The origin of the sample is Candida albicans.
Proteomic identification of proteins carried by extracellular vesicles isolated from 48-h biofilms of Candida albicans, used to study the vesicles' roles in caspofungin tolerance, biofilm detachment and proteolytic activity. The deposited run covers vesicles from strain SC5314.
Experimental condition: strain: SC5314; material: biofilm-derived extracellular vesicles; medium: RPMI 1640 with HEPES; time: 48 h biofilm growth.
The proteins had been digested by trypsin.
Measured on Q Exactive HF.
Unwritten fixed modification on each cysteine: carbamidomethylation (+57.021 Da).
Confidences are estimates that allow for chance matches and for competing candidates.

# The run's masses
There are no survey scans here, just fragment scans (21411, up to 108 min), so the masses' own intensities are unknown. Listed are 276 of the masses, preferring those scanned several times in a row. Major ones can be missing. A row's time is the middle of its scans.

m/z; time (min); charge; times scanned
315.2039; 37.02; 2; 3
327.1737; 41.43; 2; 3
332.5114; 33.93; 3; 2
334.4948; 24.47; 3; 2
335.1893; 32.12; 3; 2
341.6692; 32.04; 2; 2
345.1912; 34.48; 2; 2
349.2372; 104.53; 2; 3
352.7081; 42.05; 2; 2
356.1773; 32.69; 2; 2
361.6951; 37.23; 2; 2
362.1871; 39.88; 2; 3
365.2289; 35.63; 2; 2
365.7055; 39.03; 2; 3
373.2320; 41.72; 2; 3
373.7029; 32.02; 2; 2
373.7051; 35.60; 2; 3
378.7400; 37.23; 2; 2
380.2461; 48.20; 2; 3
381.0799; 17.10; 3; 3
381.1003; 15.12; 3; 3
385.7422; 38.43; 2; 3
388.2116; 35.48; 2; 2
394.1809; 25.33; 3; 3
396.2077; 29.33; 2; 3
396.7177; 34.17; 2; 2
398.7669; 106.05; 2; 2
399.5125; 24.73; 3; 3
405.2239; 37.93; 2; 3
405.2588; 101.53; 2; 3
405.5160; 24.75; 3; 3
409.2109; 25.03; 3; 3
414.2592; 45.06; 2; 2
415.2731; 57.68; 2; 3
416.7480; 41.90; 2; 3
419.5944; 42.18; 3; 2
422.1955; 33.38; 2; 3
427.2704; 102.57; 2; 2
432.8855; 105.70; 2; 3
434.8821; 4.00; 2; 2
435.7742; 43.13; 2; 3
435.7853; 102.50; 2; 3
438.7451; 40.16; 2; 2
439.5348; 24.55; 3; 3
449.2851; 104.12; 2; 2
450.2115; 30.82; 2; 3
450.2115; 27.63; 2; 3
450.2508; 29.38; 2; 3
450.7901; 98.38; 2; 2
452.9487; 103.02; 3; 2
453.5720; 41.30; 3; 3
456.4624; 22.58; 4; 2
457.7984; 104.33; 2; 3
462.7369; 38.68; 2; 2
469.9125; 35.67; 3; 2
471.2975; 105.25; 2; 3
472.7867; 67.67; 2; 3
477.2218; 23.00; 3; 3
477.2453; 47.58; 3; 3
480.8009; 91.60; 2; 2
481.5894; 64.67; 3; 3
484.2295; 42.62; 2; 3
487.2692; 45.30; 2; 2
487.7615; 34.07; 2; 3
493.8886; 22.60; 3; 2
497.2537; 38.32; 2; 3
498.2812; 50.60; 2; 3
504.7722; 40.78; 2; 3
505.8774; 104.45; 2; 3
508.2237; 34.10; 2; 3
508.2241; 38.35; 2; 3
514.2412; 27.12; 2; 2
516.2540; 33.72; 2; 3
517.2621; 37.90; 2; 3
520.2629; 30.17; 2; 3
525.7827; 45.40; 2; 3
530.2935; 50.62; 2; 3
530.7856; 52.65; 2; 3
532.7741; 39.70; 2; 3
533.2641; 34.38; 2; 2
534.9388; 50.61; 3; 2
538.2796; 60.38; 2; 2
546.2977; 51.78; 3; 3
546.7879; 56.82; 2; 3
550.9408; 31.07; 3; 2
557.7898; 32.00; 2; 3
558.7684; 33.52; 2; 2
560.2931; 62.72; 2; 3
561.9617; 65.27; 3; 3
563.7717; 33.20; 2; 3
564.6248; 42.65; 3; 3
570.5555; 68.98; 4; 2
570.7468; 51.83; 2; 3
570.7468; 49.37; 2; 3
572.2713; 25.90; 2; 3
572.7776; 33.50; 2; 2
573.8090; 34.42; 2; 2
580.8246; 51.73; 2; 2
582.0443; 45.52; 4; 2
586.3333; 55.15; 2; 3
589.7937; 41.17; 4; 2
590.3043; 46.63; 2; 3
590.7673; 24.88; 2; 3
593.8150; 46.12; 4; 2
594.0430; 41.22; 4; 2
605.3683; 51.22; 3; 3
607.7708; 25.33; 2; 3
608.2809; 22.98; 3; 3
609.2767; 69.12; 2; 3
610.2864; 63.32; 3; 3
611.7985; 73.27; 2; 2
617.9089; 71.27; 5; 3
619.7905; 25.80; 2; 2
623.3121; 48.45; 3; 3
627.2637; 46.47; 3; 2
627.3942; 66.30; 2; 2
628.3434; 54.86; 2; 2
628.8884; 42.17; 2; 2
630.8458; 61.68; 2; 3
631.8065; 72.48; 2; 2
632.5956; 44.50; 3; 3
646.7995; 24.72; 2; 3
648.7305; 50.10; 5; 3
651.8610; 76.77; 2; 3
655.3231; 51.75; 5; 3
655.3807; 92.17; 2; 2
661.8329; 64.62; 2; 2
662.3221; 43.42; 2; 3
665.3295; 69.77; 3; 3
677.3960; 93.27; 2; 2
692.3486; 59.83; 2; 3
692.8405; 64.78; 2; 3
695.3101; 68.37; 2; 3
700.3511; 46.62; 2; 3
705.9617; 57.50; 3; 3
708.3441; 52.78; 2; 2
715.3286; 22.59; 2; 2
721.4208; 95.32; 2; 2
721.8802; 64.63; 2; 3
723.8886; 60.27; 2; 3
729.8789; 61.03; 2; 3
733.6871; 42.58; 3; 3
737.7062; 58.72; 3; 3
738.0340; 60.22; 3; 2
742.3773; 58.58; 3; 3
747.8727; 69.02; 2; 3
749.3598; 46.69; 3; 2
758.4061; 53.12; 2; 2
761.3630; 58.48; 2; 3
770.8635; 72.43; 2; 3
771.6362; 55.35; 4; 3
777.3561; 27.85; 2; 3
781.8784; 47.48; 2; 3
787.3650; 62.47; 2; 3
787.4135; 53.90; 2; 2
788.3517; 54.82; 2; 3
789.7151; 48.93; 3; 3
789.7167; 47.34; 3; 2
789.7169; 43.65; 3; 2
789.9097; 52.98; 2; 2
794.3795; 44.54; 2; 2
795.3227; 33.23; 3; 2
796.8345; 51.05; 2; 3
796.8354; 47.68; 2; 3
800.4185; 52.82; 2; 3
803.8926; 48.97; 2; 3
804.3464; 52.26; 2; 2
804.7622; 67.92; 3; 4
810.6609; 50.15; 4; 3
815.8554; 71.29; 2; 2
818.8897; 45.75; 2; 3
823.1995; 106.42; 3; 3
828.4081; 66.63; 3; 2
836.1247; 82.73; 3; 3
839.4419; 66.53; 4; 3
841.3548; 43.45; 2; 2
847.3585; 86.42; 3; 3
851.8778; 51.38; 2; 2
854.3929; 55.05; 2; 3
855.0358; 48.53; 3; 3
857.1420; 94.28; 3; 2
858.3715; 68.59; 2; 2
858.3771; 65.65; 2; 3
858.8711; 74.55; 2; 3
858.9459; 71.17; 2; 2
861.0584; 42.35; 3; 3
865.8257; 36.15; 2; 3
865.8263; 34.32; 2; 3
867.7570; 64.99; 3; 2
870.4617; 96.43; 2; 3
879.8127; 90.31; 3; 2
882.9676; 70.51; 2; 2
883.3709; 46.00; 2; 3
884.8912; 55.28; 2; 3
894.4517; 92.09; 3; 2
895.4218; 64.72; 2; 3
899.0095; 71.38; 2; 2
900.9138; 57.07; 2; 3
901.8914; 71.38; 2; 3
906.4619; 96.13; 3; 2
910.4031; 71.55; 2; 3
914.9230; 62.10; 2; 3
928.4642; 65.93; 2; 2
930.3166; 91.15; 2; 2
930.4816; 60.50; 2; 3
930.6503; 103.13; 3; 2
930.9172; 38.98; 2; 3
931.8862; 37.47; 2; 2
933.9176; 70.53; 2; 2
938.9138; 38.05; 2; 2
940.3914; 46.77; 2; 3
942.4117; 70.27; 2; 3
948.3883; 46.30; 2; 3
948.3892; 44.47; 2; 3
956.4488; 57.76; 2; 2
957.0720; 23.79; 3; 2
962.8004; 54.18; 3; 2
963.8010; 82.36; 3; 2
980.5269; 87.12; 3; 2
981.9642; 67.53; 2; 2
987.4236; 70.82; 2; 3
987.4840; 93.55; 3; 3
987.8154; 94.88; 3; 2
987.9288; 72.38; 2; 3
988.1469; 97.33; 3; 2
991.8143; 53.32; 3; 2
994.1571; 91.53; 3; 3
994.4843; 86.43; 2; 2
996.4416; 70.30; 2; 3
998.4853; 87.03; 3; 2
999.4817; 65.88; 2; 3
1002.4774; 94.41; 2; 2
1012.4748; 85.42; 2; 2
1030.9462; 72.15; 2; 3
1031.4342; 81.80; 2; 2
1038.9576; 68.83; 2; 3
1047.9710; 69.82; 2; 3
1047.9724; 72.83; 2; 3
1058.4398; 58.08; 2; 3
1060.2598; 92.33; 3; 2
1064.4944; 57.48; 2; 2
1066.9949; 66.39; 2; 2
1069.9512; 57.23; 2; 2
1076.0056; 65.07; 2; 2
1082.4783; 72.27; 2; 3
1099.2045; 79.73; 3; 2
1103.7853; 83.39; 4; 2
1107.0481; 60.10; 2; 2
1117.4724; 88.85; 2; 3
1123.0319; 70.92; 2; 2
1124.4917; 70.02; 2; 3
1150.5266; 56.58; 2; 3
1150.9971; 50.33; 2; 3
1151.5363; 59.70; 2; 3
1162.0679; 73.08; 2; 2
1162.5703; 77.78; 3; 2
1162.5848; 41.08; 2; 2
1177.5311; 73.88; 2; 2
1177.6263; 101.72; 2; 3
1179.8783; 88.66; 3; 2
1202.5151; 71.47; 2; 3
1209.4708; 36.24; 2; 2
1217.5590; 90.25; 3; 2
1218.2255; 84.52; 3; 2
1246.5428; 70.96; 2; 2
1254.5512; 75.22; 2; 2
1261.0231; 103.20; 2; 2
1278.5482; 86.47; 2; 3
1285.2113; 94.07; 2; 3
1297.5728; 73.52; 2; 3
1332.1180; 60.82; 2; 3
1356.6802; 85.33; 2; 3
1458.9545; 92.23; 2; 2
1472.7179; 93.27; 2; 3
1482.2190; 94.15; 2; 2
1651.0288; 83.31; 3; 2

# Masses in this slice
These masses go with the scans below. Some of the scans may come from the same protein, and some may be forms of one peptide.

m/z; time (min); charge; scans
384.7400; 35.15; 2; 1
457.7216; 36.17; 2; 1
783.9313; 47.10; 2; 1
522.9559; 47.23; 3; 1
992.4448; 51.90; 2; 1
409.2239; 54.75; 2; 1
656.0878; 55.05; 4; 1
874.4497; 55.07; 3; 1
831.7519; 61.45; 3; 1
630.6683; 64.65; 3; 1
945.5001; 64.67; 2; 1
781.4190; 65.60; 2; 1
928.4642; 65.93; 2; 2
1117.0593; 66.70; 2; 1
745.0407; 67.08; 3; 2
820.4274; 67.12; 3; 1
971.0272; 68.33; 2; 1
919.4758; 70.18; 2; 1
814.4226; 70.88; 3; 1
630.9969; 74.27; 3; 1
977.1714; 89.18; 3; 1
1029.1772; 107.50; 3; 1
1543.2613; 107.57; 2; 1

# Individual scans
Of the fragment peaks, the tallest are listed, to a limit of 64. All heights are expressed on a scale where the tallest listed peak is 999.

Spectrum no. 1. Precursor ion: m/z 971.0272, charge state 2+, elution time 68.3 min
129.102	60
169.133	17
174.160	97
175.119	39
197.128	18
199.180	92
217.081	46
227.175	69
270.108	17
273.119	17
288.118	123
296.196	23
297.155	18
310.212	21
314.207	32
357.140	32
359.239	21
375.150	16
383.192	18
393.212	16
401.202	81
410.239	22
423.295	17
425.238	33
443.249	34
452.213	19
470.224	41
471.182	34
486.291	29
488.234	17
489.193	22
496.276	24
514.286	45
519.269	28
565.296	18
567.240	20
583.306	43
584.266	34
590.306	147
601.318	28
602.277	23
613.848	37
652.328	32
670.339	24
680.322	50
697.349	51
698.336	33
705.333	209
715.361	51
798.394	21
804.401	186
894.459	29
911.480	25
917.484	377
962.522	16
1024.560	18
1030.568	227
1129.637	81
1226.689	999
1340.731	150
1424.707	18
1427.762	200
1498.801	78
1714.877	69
Suggested sequence: LISEASNPVILVDACAIR, probability 99%
What each peak is: y11 = 1226.689 | y8 = 917.484 | y9 = 1030.568 | y6 = 705.333 | y13 = 1427.762 | y7 = 804.401 | y12 = 1340.731 | y5 = 590.306 | internal SEA = 288.118 | a2 = 199.180 | internal ISEA = 401.202 | y10 = 1129.637 | y14 = 1498.801 | b2 = 227.175 | y16 = 1714.877 | b7-H2O = 697.349 | b7 = 715.361 | internal SE = 217.081 | b5 = 514.286 | b6-H2O = 583.306 | y1 = 175.119 | y11^2 = 613.848 | b4 = 443.249 | b4-H2O = 425.238 | b7-NH3 = 698.336 | b3 = 314.207 | b9-NH3 = 894.459 | a5 = 486.291 | y4 = 519.269 | b6 = 601.318 | b9 = 911.480 | b5-H2O = 496.276 | b3-H2O = 296.196 | y3 = 359.239 | internal PVI = 310.212 | b10 = 1024.560 | internal PV = 197.128 | internal PVIL = 423.295 | internal PV-CO = 169.133 | internal SEA-H2O = 270.108 | internal ASN = 273.119 | internal SEAS = 375.150

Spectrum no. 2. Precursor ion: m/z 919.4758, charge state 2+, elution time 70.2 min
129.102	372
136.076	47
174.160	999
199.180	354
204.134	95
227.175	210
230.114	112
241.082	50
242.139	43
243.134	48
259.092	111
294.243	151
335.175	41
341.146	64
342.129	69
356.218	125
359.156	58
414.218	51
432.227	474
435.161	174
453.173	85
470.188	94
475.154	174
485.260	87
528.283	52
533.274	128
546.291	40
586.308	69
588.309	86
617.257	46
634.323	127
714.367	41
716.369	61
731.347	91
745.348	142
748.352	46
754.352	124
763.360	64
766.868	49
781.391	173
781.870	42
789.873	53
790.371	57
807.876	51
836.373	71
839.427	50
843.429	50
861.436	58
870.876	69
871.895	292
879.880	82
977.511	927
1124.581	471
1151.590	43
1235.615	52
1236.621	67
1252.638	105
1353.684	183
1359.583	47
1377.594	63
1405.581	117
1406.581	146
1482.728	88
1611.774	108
Suggested sequence: LIEETQFPVFTTPMGK, probability 99%
What each peak is: y9 = 977.511 | y4 = 432.227 | y10 = 1124.581 | y1-H2O = 129.102 | a2 = 199.180 | b2 = 227.175 | y12 = 1353.684 | y7 = 781.391 | y5 = 533.274 | y6 = 634.323 | b3 = 356.218 | internal TQ = 230.114 | internal EE = 259.092 | y14 = 1611.774 | y11 = 1252.638 | y2 = 204.134 | y13 = 1482.728 | b4 = 485.260 | b5 = 586.308 | y11-NH3 13C = 1236.621 | internal ETQ-H2O = 341.146 | b7 = 861.436 | internal ETQ = 359.156 | y11-NH3 = 1235.615 | y4-H2O = 414.218 | b7-H2O = 843.429 | internal EE-H2O = 241.082 | internal IE = 243.134 | y3 = 335.175 | b6 = 714.367 | internal PVFTT = 546.291

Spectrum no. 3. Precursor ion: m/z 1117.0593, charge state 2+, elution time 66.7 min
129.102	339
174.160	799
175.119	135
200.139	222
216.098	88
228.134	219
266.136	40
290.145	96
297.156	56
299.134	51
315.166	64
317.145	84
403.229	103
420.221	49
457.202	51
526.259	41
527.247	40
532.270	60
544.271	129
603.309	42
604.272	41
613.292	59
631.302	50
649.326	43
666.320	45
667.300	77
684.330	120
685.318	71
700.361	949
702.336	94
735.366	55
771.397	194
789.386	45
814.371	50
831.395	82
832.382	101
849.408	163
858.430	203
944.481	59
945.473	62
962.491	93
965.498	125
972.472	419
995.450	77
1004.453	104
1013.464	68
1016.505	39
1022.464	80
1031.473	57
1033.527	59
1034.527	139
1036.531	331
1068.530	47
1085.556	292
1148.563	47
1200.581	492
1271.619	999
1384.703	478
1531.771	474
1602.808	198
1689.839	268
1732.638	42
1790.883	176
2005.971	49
Suggested sequence: NISQTSAFIADINSAPAEIDR, probability 99%
What each peak is: y12 = 1271.619 | y6 = 700.361 | y11 = 1200.581 | y13 = 1384.703 | y14 = 1531.771 | y9 = 972.472 | y10 = 1085.556 | y16 = 1689.839 | a2 = 200.139 | b2 = 228.134 | y8 = 858.430 | y15 = 1602.808 | y7 = 771.397 | y17 = 1790.883 | b8 = 849.408 | y1 = 175.119 | b5 = 544.271 | b7-H2O = 684.330 | y3 = 403.229 | b8-NH3 = 832.382 | y2 = 290.145 | b7 = 702.336 | b9 = 962.491 | internal SQ = 216.098 | internal SQT = 317.145 | b8-H2O = 831.395 | b7-NH3 = 685.318 | b3 = 315.166 | b9-NH3 = 945.473 | y4 = 532.270 | b10 = 1033.527 | b9-H2O = 944.481 | b6-H2O = 613.292 | b3-H2O = 297.156 | internal SQT-H2O = 299.134 | b6 = 631.302 | y19 = 2005.971 | b11 = 1148.563 | y10-NH3 = 1068.530 | y5 = 603.309 | b5-H2O = 526.259 | b5-NH3 = 527.247 | b10-NH3 = 1016.505

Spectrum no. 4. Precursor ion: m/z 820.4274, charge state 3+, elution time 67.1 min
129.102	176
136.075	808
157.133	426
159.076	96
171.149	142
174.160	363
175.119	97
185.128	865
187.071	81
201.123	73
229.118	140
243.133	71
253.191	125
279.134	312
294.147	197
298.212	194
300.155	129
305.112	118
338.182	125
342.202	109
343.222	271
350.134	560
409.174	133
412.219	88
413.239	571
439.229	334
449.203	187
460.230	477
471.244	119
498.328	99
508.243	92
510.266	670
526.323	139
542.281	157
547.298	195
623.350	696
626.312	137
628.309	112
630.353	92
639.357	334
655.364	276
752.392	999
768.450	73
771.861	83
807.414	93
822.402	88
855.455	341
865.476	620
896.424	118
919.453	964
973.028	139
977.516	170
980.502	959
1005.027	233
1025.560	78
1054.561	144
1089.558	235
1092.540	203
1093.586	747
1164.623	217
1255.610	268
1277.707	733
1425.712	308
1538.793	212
Suggested sequence: DAYVYQRPVYIGLPSNLVDM[Oxidation]K with an M+2 precursor, probability 90%
What each peak is: y8 = 919.453 | Imm-Y = 136.075 | b3 = 350.134 | y8^2 = 460.230 | y8-CH4SO = 855.455 | b12 = 1425.712 | b10 = 1255.610 | y10 = 1089.558 | y17^2 = 1005.027 | b13 = 1538.793 | b9 = 1092.540 | y2 = 294.147 | internal VYQR = 547.298 | b4 = 449.203 | y1-H2O = 129.102 | y18^2 = 1054.561 | y17-CH4SO^2 = 973.028 | internal PSNLVD = 626.312 | y3 = 409.174 | b7 = 896.424 | b10^2 = 628.309 | a2 = 159.076 | y4 = 508.243 | internal LPSN = 412.219 | y7 = 822.402 | b2 = 187.071 | y10-CH4SO = 1025.560

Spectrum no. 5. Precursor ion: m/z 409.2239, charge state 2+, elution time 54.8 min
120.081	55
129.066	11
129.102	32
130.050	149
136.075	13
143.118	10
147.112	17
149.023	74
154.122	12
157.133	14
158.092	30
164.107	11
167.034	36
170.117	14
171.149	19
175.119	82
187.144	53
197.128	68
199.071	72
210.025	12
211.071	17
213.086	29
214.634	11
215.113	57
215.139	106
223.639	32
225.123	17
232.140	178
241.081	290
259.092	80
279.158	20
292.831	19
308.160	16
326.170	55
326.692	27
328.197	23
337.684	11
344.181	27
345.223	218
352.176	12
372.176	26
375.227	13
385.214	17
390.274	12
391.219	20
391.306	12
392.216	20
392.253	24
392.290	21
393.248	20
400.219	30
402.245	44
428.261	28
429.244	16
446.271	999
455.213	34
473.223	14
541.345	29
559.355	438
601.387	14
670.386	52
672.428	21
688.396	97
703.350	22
Suggested sequence: [Acetyl]-SEITLGR, probability 99%
What each peak is: y4 = 446.271 | y5 = 559.355 | b2-H2O = 241.081 | y3 = 345.223 | y2 = 232.140 | b1 = 130.050 | internal IT = 215.139 | y6 = 688.396 | y1 = 175.119 | b2 = 259.092 | internal IT-H2O = 197.128 | y2-NH3 = 215.113 | internal IT-CO = 187.144 | y6-H2O = 670.386 | b4-H2O = 455.213 | y4^2 = 223.639 | y1-NH3 = 158.092 | parent-H2O^2 = 400.219 | y5-H2O = 541.345 | y4-H2O = 428.261 | a3 = 344.181 | b3 = 372.176 | y3-NH3 = 328.197 | y4-NH3 = 429.244 | b4 = 473.223 | y4-H2O^2 = 214.634

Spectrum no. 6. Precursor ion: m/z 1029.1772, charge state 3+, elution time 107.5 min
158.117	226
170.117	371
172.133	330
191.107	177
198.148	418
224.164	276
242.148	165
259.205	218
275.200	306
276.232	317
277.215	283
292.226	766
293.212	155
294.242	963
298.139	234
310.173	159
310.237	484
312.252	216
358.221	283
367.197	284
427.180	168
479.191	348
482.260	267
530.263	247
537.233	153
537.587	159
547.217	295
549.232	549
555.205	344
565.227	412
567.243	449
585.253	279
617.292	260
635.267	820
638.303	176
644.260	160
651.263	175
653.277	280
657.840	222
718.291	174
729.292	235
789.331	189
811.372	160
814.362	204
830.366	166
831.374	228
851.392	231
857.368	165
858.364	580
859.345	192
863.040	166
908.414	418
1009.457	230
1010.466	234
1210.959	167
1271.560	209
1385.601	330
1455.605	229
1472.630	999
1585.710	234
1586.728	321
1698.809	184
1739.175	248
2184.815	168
Suggested sequence: ESVESADLILSIGALLSDFNTGSFSYGYK with an M+2 precursor, probability 90%
What each peak is: y13 = 1472.630 | y8 = 908.414 | y12 = 1385.601 | y3 = 367.197 | b6-H2O = 585.253 | y5 = 617.292 | y4 = 530.263 | b3-H2O = 298.139 | y9 13C = 1010.466 | y14 = 1585.710 | y7 = 851.392 | y9 = 1009.457 | y13-NH3 = 1455.605 | b8 = 831.374 | y15 = 1698.809 | b7 = 718.291 | b4-H2O = 427.180 | internal IGA = 242.148 | y2 = 310.173

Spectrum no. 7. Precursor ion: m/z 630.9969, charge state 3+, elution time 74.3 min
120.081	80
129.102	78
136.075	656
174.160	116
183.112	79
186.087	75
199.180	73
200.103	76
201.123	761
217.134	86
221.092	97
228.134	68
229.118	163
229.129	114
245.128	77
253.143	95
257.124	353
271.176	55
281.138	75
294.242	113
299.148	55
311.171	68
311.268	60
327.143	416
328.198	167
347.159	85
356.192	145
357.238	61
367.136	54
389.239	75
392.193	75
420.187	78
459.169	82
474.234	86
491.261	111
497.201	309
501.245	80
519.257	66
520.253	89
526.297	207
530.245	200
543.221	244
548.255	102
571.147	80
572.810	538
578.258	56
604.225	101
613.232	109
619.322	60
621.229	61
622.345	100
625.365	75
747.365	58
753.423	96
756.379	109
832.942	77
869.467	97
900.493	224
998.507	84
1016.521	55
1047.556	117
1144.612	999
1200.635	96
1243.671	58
Suggested sequence: N[Deamidated]LYGAGAVPFFQVHLEK, probability 90%
What each peak is: y9 = 1144.612 | a2 = 201.123 | Imm-Y = 136.075 | y9^2 = 572.810 | internal GAGA = 257.124 | y7 = 900.493 | y4 = 526.297 | b2 = 229.118 | y8 = 1047.556 | internal VPFF = 491.261 | internal PFFQVH = 756.379 | y10^2 = 622.345 | internal YG = 221.092 | y6 = 753.423 | internal PFFQ = 520.253 | internal PF-CO = 217.134 | Imm-F = 120.081 | y1-H2O = 129.102 | internal PF = 245.128 | internal AGA = 200.103 | y3 = 389.239 | internal GAG = 186.087 | y5 = 625.365 | internal PFF = 392.193 | internal QV = 228.134 | internal PFFQV = 619.322 | y10 = 1243.671 | b8 = 747.365

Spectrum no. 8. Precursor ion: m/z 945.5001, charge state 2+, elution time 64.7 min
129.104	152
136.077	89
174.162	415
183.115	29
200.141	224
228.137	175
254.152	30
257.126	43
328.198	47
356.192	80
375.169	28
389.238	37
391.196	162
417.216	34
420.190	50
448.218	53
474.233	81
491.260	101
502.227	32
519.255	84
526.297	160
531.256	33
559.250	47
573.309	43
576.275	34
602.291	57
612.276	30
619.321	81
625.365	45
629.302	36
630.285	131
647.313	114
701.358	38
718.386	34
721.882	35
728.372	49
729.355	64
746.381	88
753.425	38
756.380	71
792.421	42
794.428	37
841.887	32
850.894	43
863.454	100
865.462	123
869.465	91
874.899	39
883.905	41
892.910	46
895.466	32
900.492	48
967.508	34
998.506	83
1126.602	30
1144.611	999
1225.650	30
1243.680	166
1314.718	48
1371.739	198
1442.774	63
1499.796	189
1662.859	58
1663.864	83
Relative to scan 7, this peptide measures about 0.98 Da lighter. Shared peaks include that scan's y3, y4, y5, y6, y7, y9 and y10. Moved by the same mass: that scan's b2 to 228.137, b8 to 746.381.
Suggested sequence: NLYGAGAVPFFQVHLEK, probability 99%
What each peak is: y9 = 1144.611 | a2 = 200.141 | y12 = 1371.739 | y14 = 1499.796 | b2 = 228.137 | y10 = 1243.680 | b3 = 391.196 | y4 = 526.297 | b7-NH3 = 630.285 | b7 = 647.313 | a5 = 491.260 | Imm-Y = 136.077 | b8 = 746.381 | b5 = 519.255 | y15 13C = 1663.864 | a7 = 619.321 | internal PFFQVH = 756.380 | b8-NH3 = 729.355 | y13 = 1442.774 | y15 = 1662.859 | b4 = 448.218 | b8-H2O = 728.372 | y11 = 1314.718 | y7 = 900.492 | b6-NH3 = 559.250 | y5 = 625.365 | y6 = 753.425 | y3 = 389.238 | b7-H2O = 629.302 | a8 = 718.386 | b6 = 576.275 | b5-NH3 = 502.227 | y9-H2O = 1126.602

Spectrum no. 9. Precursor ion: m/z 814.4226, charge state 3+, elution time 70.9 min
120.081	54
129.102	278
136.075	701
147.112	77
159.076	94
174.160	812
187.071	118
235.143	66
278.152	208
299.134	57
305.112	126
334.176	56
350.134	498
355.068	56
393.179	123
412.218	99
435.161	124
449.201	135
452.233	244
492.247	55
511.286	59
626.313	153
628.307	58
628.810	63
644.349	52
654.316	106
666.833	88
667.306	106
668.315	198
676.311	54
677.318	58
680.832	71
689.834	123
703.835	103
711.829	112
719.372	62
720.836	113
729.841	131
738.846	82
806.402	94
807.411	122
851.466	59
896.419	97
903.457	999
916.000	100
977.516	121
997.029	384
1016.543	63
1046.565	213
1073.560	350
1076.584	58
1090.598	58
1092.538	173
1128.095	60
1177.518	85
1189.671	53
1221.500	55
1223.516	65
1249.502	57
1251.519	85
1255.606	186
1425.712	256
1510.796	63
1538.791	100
Suggested sequence: DAYVYQRPVYIGLPSNLVDMK, probability 99%
What each peak is: y8 = 903.457 | Imm-Y = 136.075 | b3 = 350.134 | y17^2 = 997.029 | y10 = 1073.560 | y1-H2O = 129.102 | b12 = 1425.712 | y8^2 = 452.233 | y18^2 = 1046.565 | y2 = 278.152 | b10 = 1255.606 | b9 = 1092.538 | internal PSNLVD = 626.313 | b4 = 449.201 | y3 = 393.179 | b2 = 187.071 | b13 = 1538.791 | internal LPSN = 412.218 | b7 = 896.419 | a2 = 159.076 | y7 = 806.402 | y1 = 147.112 | b10^2 13C = 628.810 | y9 = 1016.543 | a13 = 1510.796 | y6 = 719.372 | y19^2 = 1128.095 | internal PSNLV = 511.286 | y15^2 = 851.466 | b10^2 = 628.307 | internal PSN = 299.134 | internal AYV = 334.176 | y4 = 492.247

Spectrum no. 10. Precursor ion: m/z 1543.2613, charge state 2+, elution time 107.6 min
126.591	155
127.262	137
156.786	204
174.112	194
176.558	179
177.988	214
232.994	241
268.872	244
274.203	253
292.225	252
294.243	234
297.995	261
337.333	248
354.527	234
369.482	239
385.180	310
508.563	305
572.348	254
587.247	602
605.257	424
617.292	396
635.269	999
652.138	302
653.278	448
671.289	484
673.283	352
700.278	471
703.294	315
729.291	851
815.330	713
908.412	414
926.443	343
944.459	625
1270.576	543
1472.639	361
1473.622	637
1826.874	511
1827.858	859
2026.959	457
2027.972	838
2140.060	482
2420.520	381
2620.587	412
Suggested sequence: ESVESADLILSIGALLSDFNTGSFSYGYK with an M+2 precursor, probability 90%
What each peak is: y19 13C = 2027.972 | b9 = 944.459 | y11 = 1270.576 | y17 = 1826.874 | y20 = 2140.060 | b7-H2O = 700.278 | y19 = 2026.959 | y8 = 908.412 | y5 = 617.292 | y13 = 1472.639 | b9-H2O = 926.443

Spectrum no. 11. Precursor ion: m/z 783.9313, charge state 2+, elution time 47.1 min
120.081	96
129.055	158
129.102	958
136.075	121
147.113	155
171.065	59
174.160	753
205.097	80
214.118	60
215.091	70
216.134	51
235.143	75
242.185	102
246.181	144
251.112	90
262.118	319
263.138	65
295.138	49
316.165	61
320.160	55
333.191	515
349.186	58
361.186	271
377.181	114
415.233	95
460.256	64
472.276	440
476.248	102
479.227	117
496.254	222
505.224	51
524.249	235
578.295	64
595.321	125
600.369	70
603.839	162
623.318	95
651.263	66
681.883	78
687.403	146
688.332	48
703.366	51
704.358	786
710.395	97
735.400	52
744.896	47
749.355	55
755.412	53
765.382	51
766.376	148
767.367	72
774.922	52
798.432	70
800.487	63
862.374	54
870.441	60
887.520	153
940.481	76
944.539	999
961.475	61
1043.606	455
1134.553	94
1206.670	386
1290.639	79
Suggested sequence: FGGVYVGSLSKPEVK, probability 99%
What each peak is: y9 = 944.539 | y1-H2O = 129.102 | a4 = 333.191 | y10 = 1043.606 | y4 = 472.276 | y11 = 1206.670 | b3 = 262.118 | b4 = 361.186 | b5 = 524.249 | a5 = 496.254 | y11^2 = 603.839 | y1 = 147.113 | y8 = 887.520 | y6 = 687.403 | y2 = 246.181 | y11-NH3^2 = 595.321 | Imm-Y = 136.075 | internal GGVY = 377.181 | y14^2 = 710.395 | Imm-F = 120.081 | b6 = 623.318 | b2 = 205.097 | y13^2 = 681.883 | internal VY-CO = 235.143 | b8 = 767.367 | y5 = 600.369 | internal VY = 263.138 | y7 = 800.487 | internal GGV = 214.118 | b8-H2O = 749.355 | internal GVY = 320.160 | parent-H2O^2 = 774.922 | internal SK = 216.134

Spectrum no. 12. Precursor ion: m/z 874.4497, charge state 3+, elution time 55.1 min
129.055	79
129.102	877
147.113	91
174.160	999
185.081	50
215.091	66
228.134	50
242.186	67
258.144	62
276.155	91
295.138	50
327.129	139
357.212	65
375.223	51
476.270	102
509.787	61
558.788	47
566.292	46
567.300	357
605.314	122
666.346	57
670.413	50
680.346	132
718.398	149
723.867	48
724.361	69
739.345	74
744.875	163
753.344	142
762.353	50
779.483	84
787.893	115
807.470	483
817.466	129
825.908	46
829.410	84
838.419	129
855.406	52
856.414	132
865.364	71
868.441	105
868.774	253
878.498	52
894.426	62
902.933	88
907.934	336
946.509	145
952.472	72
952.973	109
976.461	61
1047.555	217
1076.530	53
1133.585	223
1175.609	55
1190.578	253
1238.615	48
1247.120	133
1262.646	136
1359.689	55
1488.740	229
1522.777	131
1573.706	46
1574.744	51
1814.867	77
Suggested sequence: KIDLSLHPNDPESQTEVIETVEK, probability 99%
What each peak is: y1-H2O = 129.102 | b7 = 807.470 | b10^2 = 567.300 | y16^2 = 907.934 | parent-NH3^3 = 868.774 | y21^2 = 1190.578 | y13 = 1488.740 | b10 = 1133.585 | y9 = 1047.555 | y13^2 = 744.875 | y6 = 718.398 | y8 = 946.509 | internal PND = 327.129 | y11 = 1262.646 | y22^2 = 1247.120 | b12^2 = 680.346 | y7 = 817.466 | b15^2 = 838.419 | y5 = 605.314 | b14^2 = 787.893 | b17^2 13C = 952.973 | parent-H2O^3 = 868.441 | y4 = 476.270 | y2 = 276.155 | y1 = 147.113 | b16^2 = 902.933 | b15-H2O^2 = 829.410 | y16 = 1814.867 | b17^2 = 952.472 | b2 = 242.186 | b3 = 357.212 | y2-H2O = 258.144 | b16-NH3^2 = 894.426 | b9^2 = 509.787 | y17^2 = 976.461 | b12 = 1359.689 | y10 = 1175.609 | y19^2 = 1076.530 | y3 = 375.223 | b6 = 670.413 | b13^2 = 723.867 | y22-NH3^2 = 1238.615 | b10-NH3^2 = 558.788

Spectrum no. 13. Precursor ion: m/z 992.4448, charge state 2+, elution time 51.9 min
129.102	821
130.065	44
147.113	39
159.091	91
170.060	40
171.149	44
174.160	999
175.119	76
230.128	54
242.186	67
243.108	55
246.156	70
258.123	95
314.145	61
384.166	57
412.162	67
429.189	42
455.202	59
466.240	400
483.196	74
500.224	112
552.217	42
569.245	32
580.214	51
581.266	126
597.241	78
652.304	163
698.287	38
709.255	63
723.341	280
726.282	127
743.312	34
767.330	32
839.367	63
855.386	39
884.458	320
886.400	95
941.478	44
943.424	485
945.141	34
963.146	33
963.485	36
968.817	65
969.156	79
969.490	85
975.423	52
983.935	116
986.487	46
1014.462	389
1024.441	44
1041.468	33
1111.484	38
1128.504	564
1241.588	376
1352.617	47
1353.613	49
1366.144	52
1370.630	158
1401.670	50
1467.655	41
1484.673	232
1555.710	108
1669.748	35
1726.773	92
Suggested sequence: WAGNANELNAGYAADGYAR, probability 90%
What each peak is: y11 = 1128.504 | y9 = 943.424 | y4 = 466.240 | y10 = 1014.462 | y12 = 1241.588 | y7 = 723.341 | y14 = 1484.673 | y6 = 652.304 | y13 = 1370.630 | b7-NH3 = 726.282 | y5 = 581.266 | parent-NH3^2 = 983.935 | b5 = 500.224 | y15 = 1555.710 | y8 = 886.400 | b2 = 258.123 | y17 = 1726.773 | Imm-W = 159.091 | b6-NH3 = 597.241 | y1 = 175.119 | b5-NH3 = 483.196 | y2 = 246.156 | b4-NH3 = 412.162 | b8-NH3 = 839.367 | internal AGNA = 314.145 | internal AGN = 243.108 | a2 = 230.128 | y13-NH3 = 1353.613 | y13-H2O = 1352.617 | b10-NH3 = 1024.441 | b4 = 429.189 | y14-NH3 = 1467.655 | y11-NH3 = 1111.484 | y16 = 1669.748 | b7 = 743.312 | b10 = 1041.468

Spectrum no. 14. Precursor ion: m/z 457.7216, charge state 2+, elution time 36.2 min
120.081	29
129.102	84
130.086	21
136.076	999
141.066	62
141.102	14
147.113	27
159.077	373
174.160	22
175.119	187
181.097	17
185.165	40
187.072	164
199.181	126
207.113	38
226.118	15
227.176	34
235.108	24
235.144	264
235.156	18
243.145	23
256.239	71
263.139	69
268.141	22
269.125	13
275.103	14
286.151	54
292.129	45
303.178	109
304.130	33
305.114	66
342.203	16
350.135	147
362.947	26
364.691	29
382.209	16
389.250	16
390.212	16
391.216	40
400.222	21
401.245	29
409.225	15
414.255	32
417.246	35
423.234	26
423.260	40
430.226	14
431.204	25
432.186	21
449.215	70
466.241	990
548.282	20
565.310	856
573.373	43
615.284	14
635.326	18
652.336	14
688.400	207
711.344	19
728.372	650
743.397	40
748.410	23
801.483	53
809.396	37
Relative to scan 9, the neutral mass is about 1526.82 Da lighter. The peaks in common include scan 9's b2 and b3. Moved by the same mass, divided by the ion's charge: that scan's y19^2 to 364.691 (y5^2 here).
Suggested sequence: DAYVYQR, probability 98%
What each peak is: Imm-Y = 136.076 | y3 = 466.241 | y4 = 565.310 | y5 = 728.372 | a2 = 159.077 | internal YV-CO = 235.144 | y1 = 175.119 | b2 = 187.072 | b3 = 350.135 | y2 = 303.178 | internal YV = 263.139 | y2-NH3 = 286.151 | internal YQ = 292.129 | internal AY-CO = 207.113 | y5^2 = 364.691 | internal AY = 235.108 | y4-NH3 = 548.282 | y5-NH3 = 711.344

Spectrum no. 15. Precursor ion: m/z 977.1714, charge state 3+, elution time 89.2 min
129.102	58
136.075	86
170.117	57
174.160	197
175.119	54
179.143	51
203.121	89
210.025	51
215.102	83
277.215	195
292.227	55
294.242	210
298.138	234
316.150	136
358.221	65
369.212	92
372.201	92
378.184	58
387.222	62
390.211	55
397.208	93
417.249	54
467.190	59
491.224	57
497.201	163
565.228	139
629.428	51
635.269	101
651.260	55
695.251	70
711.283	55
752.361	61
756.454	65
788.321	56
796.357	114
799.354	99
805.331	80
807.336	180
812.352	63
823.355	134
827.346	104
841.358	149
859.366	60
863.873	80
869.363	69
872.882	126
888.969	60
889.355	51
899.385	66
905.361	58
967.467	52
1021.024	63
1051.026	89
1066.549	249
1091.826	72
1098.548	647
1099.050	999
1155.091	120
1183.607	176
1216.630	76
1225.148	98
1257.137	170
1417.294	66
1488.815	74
Suggested sequence: VDTVFGLPGDFNLALLDKIYEVEGM[Oxidation]R with an M+2 precursor, probability 90%
What each peak is: y19^2 13C = 1099.050 | y19^2 = 1098.548 | y19-CH4SO^2 = 1066.549 | b3-H2O = 298.138 | y21^2 = 1183.607 | y22^2 = 1257.137 | b3 = 316.150 | y20^2 = 1155.091 | b4-H2O = 397.208 | Imm-Y = 136.075 | b2 = 215.102 | y7 = 899.385 | internal VFGL = 417.249 | y1 = 175.119

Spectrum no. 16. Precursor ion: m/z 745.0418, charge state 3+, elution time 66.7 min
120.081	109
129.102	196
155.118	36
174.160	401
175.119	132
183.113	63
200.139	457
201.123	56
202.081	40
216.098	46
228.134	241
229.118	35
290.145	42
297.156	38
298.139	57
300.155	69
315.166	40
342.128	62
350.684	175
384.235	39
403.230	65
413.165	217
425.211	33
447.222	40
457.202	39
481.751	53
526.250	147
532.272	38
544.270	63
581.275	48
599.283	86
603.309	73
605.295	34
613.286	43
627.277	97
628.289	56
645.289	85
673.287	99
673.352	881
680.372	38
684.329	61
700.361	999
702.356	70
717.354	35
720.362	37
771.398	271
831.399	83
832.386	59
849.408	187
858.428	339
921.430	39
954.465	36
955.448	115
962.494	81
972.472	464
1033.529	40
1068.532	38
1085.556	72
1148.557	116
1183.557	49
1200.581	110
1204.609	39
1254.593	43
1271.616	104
The same neutral mass as scan 3, in a different charge state and at about the same time. Recurring here: that scan's y5, y6, y7, y8, y9, y10, y11 and y12.
Suggested sequence: NISQTSAFIADINSAPAEIDR, probability 99%
What each peak is: y6 = 700.361 | y9 = 972.472 | a2 = 200.139 | y8 = 858.428 | y7 = 771.398 | b2 = 228.134 | b8 = 849.408 | y6^2 = 350.684 | internal PAEID = 526.250 | y1 = 175.119 | b11 = 1148.557 | y9-NH3 = 955.448 | y11 = 1200.581 | Imm-F = 120.081 | y12 = 1271.616 | b8-H2O = 831.399 | b9 = 962.494 | y5 = 603.309 | y10 = 1085.556 | internal IAD = 300.155 | y3 = 403.230 | internal IS-H2O = 183.113 | b5 = 544.270 | b7-H2O = 684.329 | b8-NH3 = 832.386 | b3-NH3 = 298.139 | internal IS = 201.123 | y11-NH3 = 1183.557 | internal SQ = 216.098 | y12-NH3 = 1254.593 | y2 = 290.145 | b3 = 315.166 | b10 = 1033.529 | internal FIAD = 447.222 | internal NS = 202.081 | y4 = 532.272 | b3-H2O = 297.156 | y10-NH3 = 1068.532 | y9-H2O = 954.465 | internal DI = 229.118 | b4-H2O = 425.211

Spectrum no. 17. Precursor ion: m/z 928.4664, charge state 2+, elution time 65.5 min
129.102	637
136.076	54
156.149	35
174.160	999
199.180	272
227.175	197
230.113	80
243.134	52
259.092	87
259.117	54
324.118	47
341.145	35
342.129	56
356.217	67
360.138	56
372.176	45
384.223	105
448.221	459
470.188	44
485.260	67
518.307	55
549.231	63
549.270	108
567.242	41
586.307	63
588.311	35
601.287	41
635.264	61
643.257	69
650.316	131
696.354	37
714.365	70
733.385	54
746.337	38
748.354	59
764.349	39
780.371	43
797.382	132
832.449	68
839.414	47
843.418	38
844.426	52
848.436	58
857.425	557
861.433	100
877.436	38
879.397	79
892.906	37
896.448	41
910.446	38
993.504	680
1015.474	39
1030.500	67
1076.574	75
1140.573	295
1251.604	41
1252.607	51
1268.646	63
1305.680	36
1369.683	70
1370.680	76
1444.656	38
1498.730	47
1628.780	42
Suggested sequence: LIEETQFPVFTTPM[Oxidation]GK with an M+2 precursor, probability 90%
What each peak is: y9 = 993.504 | y1-H2O = 129.102 | y4 = 448.221 | y10 = 1140.573 | a2 = 199.180 | b2 = 227.175 | y7 = 797.382 | y6 = 650.316 | y5 = 549.270 | y4-CH4SO = 384.223 | b7 = 861.433 | internal EE = 259.092 | internal TQ = 230.113 | y12 13C = 1370.680 | y10-CH4SO = 1076.574 | b6 = 714.365 | y12 = 1369.683 | y8-CH4SO = 832.449 | b3 = 356.217 | b4 = 485.260 | b5 = 586.307 | internal EET = 360.138 | internal EET-H2O = 342.129 | y7-CH4SO = 733.385 | b7-H2O 13C = 844.426 | internal IE = 243.134 | y11-NH3 13C = 1252.607 | y13 = 1498.730 | internal IEE = 372.176 | y8 = 896.448 | y11-NH3 = 1251.604 | b7-H2O = 843.418 | b6-H2O = 696.354 | b11 = 1305.680

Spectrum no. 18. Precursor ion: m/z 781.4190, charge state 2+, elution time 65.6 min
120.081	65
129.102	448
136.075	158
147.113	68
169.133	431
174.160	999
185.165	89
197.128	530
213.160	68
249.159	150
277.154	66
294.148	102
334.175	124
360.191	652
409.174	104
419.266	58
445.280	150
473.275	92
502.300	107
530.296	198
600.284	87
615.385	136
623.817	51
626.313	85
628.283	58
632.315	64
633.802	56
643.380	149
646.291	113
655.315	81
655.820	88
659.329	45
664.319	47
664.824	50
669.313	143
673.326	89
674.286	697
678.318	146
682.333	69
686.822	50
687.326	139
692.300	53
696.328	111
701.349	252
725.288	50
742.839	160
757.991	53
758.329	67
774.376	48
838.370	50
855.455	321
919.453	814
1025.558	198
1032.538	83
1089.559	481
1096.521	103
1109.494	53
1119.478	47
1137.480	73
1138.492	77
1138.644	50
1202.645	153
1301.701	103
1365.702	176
Suggested sequence: PVYIGLPSNLVDM[Oxidation]K, probability 99%
What each peak is: y8 = 919.453 | b3 = 360.191 | b2 = 197.128 | y10 = 1089.559 | y1-H2O = 129.102 | a2 = 169.133 | y8-CH4SO = 855.455 | b5 = 530.296 | y10-CH4SO = 1025.558 | y12 = 1365.702 | Imm-Y = 136.075 | y11 = 1202.645 | a4 = 445.280 | b6 = 643.380 | a6 = 615.385 | internal YIG = 334.175 | a5 = 502.300 | y3 = 409.174 | y12-CH4SO = 1301.701 | y2 = 294.148 | b4 = 473.275 | internal PSNLVD = 626.313 | y9 = 1032.538 | y1 = 147.113 | y11-CH4SO = 1138.644

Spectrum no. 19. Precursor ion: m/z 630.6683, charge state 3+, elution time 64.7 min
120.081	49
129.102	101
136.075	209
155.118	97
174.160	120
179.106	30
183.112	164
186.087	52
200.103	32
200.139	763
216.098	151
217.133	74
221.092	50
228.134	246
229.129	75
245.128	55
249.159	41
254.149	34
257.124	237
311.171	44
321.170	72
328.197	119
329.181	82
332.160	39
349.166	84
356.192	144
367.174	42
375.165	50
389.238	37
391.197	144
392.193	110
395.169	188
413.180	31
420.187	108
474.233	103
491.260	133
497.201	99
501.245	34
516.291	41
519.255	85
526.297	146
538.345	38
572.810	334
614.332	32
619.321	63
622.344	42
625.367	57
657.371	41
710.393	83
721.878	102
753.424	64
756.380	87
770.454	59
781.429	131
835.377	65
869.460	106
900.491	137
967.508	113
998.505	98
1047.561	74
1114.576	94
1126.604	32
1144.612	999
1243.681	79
The same neutral mass as scan 8, in a different charge state and at about the same time. The peaks in common include scan 8's b5, y3, y4, y5, y6, y7, y9 and y10.
Suggested sequence: NLYGAGAVPFFQVHLEK, probability 99%
What each peak is: y9 = 1144.612 | a2 = 200.139 | y9^2 = 572.810 | b2 = 228.134 | internal GAGA = 257.124 | Imm-Y = 136.075 | y4 = 526.297 | b3 = 391.197 | y7 = 900.491 | a5 = 491.260 | internal PFF = 392.193 | y1-H2O = 129.102 | internal PFFQVH = 756.380 | b5 = 519.255 | y10 = 1243.681 | internal PF-CO = 217.133 | y8 = 1047.561 | y6 = 753.424 | internal PFFQV = 619.321 | y5 = 625.367 | internal PF = 245.128 | internal GAG = 186.087 | internal YG = 221.092 | Imm-F = 120.081 | y10^2 = 622.344 | y3 = 389.238 | b5-H2O = 501.245 | y9-H2O = 1126.604 | internal AGA = 200.103

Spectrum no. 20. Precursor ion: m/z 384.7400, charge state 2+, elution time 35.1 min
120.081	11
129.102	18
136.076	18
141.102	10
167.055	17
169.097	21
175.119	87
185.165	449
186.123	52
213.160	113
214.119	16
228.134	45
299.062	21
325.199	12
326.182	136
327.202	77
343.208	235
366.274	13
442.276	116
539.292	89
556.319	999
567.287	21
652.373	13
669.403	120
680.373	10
Suggested sequence: VINVPAR, probability 99%
What each peak is: y5 = 556.319 | a2 = 185.165 | y3 = 343.208 | y3-NH3 = 326.182 | y6 = 669.403 | y4 = 442.276 | b2 = 213.160 | y5-NH3 = 539.292 | y1 = 175.119 | b3 = 327.202 | internal NV-CO = 186.123 | internal IN = 228.134 | internal PA = 169.097 | internal NV = 214.119 | y6-NH3 = 652.373 | y3-H2O = 325.199 | internal PA-CO = 141.102

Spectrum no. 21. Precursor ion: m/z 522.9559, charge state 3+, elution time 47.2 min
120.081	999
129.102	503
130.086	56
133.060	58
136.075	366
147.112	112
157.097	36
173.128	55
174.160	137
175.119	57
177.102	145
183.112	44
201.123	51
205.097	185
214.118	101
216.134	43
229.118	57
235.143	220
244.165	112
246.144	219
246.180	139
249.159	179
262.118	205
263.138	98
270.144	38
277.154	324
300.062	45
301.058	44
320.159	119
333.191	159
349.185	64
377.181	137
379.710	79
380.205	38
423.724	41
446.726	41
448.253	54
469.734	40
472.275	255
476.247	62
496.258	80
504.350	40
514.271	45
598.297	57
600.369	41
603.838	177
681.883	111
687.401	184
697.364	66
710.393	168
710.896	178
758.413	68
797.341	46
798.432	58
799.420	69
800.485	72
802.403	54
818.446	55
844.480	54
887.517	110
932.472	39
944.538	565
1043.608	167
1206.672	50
Same neutral mass as scan 11, in a different charge state and at about the same time. Recurring here: scan 11's y7, y8, y9, y10, y11, y11^2, y13^2 and y14^2.
Suggested sequence: FGGVYVGSLSKPEVK, probability 99%
What each peak is: Imm-F = 120.081 | y9 = 944.538 | y1-H2O = 129.102 | Imm-Y = 136.075 | y4 = 472.275 | internal VY-CO = 235.143 | b3 = 262.118 | b2 = 205.097 | y6 = 687.401 | y14^2 13C = 710.896 | y11^2 = 603.838 | y14^2 = 710.393 | y10 = 1043.608 | a2 = 177.102 | y2 = 246.180 | internal GGVY = 377.181 | internal GVY = 320.159 | y1 = 147.112 | y13^2 = 681.883 | y8 = 887.517 | internal GGV = 214.118 | internal VY = 263.138 | y7 = 800.485 | internal EV = 229.118 | y1-NH3 = 130.086 | internal SL-CO = 173.128 | internal SL = 201.123 | y11 = 1206.672 | internal SL-H2O = 183.112 | internal SK = 216.134 | y5 = 600.369 | internal GV = 157.097

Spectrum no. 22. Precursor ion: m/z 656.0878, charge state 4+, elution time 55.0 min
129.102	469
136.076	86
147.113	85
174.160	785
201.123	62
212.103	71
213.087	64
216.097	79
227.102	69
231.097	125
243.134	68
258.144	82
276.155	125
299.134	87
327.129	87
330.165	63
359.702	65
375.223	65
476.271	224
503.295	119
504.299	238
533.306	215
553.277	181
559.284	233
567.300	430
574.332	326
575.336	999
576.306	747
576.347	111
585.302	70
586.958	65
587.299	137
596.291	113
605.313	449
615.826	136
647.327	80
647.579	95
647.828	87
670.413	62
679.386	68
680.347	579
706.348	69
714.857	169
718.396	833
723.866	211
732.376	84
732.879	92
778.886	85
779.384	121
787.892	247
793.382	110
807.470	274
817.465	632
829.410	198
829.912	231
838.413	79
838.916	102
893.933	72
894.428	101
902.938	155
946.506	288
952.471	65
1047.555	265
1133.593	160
The same neutral mass as scan 12, at another charge and at about the same time. Shared peaks include scan 12's y2, y3, y4, y5, y6, y7, y8 and y9.
Suggested sequence: KIDLSLHPNDPESQTEVIETVEK, probability 99%
What each peak is: y6 = 718.396 | y7 = 817.465 | b12^2 = 680.347 | y1-H2O = 129.102 | y5 = 605.313 | b10^2 = 567.300 | y8 = 946.506 | b7 = 807.470 | y9 = 1047.555 | b14^2 = 787.892 | b15^3 = 559.284 | b15-H2O^2 13C = 829.912 | y4 = 476.271 | b13^2 = 723.866 | b15-H2O^2 = 829.410 | b13-H2O^2 = 714.857 | b10 = 1133.593 | b16^2 = 902.938 | y5-H2O = 587.299 | b11^2 = 615.826 | internal TE = 231.097 | y2 = 276.155 | b14-NH3^2 = 779.384 | y14-H2O^2 = 793.382 | b15^2 13C = 838.916 | b16-NH3^2 = 894.428 | internal PND = 327.129 | b14-H2O^2 = 778.886 | y1 = 147.113 | y2-H2O = 258.144 | internal SQ = 216.097 | b15^2 = 838.413 | b16-H2O^2 = 893.933 | internal PN = 212.103 | internal PE = 227.102 | internal IE = 243.134 | y6^2 = 359.702 | y3 = 375.223 | b17^2 = 952.471 | internal DP = 213.087 | internal TEV = 330.165 | internal LS = 201.123 | b6 = 670.413

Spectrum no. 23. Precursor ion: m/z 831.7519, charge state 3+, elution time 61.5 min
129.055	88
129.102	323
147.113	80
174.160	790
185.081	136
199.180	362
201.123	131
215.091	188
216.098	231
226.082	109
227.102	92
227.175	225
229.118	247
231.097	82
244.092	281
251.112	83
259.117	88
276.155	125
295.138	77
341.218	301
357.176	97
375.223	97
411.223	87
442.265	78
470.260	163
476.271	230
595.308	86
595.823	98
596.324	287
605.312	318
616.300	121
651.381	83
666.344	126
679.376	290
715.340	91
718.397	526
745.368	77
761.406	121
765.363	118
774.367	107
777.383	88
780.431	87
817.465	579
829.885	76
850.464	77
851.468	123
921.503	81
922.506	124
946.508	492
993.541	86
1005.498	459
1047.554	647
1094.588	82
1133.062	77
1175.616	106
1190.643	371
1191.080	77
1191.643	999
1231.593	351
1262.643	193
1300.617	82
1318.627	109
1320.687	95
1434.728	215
Against scan 22, this peptide measures about 128.09 Da lighter. The peaks in common include that scan's y2, y3, y4, y5, y6, y7, y8 and y9. Moved by the same mass, divided by the ion's charge: scan 22's b7 to 679.376 (b6 here), b10 to 1005.498 (b9 here), b12^2 to 616.300 (b11^2 here), b15^2 to 774.367 (b14^2 here).
Suggested sequence: IDLSLHPNDPESQTEVIETVEK, probability 99%
What each peak is: y9 = 1047.554 | y7 = 817.465 | y6 = 718.397 | y8 = 946.508 | b9 = 1005.498 | b11 = 1231.593 | y1-H2O = 129.102 | y5 = 605.312 | b6 = 679.376 | b2 = 229.118 | internal SQ = 216.098 | y4 = 476.271 | y11 = 1262.643 | a2 = 201.123 | y2 = 276.155 | b11^2 = 616.300 | b14-H2O^2 = 765.363 | b12 = 1318.627 | b14^2 = 774.367 | y10 = 1175.616 | y3 = 375.223 | internal PE = 227.102 | b4-H2O = 411.223 | a6 = 651.381 | b12-H2O = 1300.617 | internal TE = 231.097 | y1 = 147.113 | y20^2 = 1133.062 | b15-H2O^2 = 829.885

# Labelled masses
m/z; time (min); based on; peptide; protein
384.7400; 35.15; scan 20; VINVPAR; YWP1
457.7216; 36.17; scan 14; DAYVYQR; PDC11
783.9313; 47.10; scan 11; FGGVYVGSLSKPEVK; PDC11
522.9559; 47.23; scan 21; FGGVYVGSLSKPEVK; PDC11
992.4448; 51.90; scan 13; WAGNANELNAGYAADGYAR; PDC11
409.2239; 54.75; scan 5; [Acetyl]-SEITLGR; PDC11
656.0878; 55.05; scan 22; KIDLSLHPNDPESQTEVIETVEK; PDC11
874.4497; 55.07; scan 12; KIDLSLHPNDPESQTEVIETVEK; PDC11
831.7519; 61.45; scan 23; IDLSLHPNDPESQTEVIETVEK; PDC11
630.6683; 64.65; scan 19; NLYGAGAVPFFQVHLEK; YWP1
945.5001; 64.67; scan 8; NLYGAGAVPFFQVHLEK; YWP1
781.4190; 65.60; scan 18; PVYIGLPSNLVDM[Oxidation]K; PDC11
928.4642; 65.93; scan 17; LIEETQFPVFTTPM[Oxidation]GK with an M+2 precursor; PDC11
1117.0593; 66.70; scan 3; NISQTSAFIADINSAPAEIDR; PDC11
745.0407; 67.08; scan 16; NISQTSAFIADINSAPAEIDR; PDC11
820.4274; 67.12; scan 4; DAYVYQRPVYIGLPSNLVDM[Oxidation]K with an M+2 precursor; PDC11
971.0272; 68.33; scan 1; LISEASNPVILVDACAIR; PDC11
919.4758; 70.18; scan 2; LIEETQFPVFTTPMGK; PDC11
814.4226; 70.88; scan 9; DAYVYQRPVYIGLPSNLVDMK; PDC11
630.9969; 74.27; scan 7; N[Deamidated]LYGAGAVPFFQVHLEK; YWP1
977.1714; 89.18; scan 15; VDTVFGLPGDFNLALLDKIYEVEGM[Oxidation]R with an M+2 precursor; PDC11
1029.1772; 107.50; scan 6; ESVESADLILSIGALLSDFNTGSFSYGYK with an M+2 precursor; PDC11
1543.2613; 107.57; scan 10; ESVESADLILSIGALLSDFNTGSFSYGYK with an M+2 precursor; PDC11

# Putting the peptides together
- Scans 1, 2, 3, 4, 5, 6, 9, 10, 11, 12, 13, 14, 15, 16, 17, 18, 21, 22 and 23: 13 peptides of Pyruvate decarboxylase (PDC11, P83779). These scans cover residues 2-8, 19-63, 133-153, 157-177, 186-226, 236-251 and 261-304 of its 567 residues.
- Scans 7, 8, 19 and 20: 2 peptides of Yeast-form wall Protein 1 (YWP1, Q59Y31). These scans cover residues 87-110 of its 533 residues.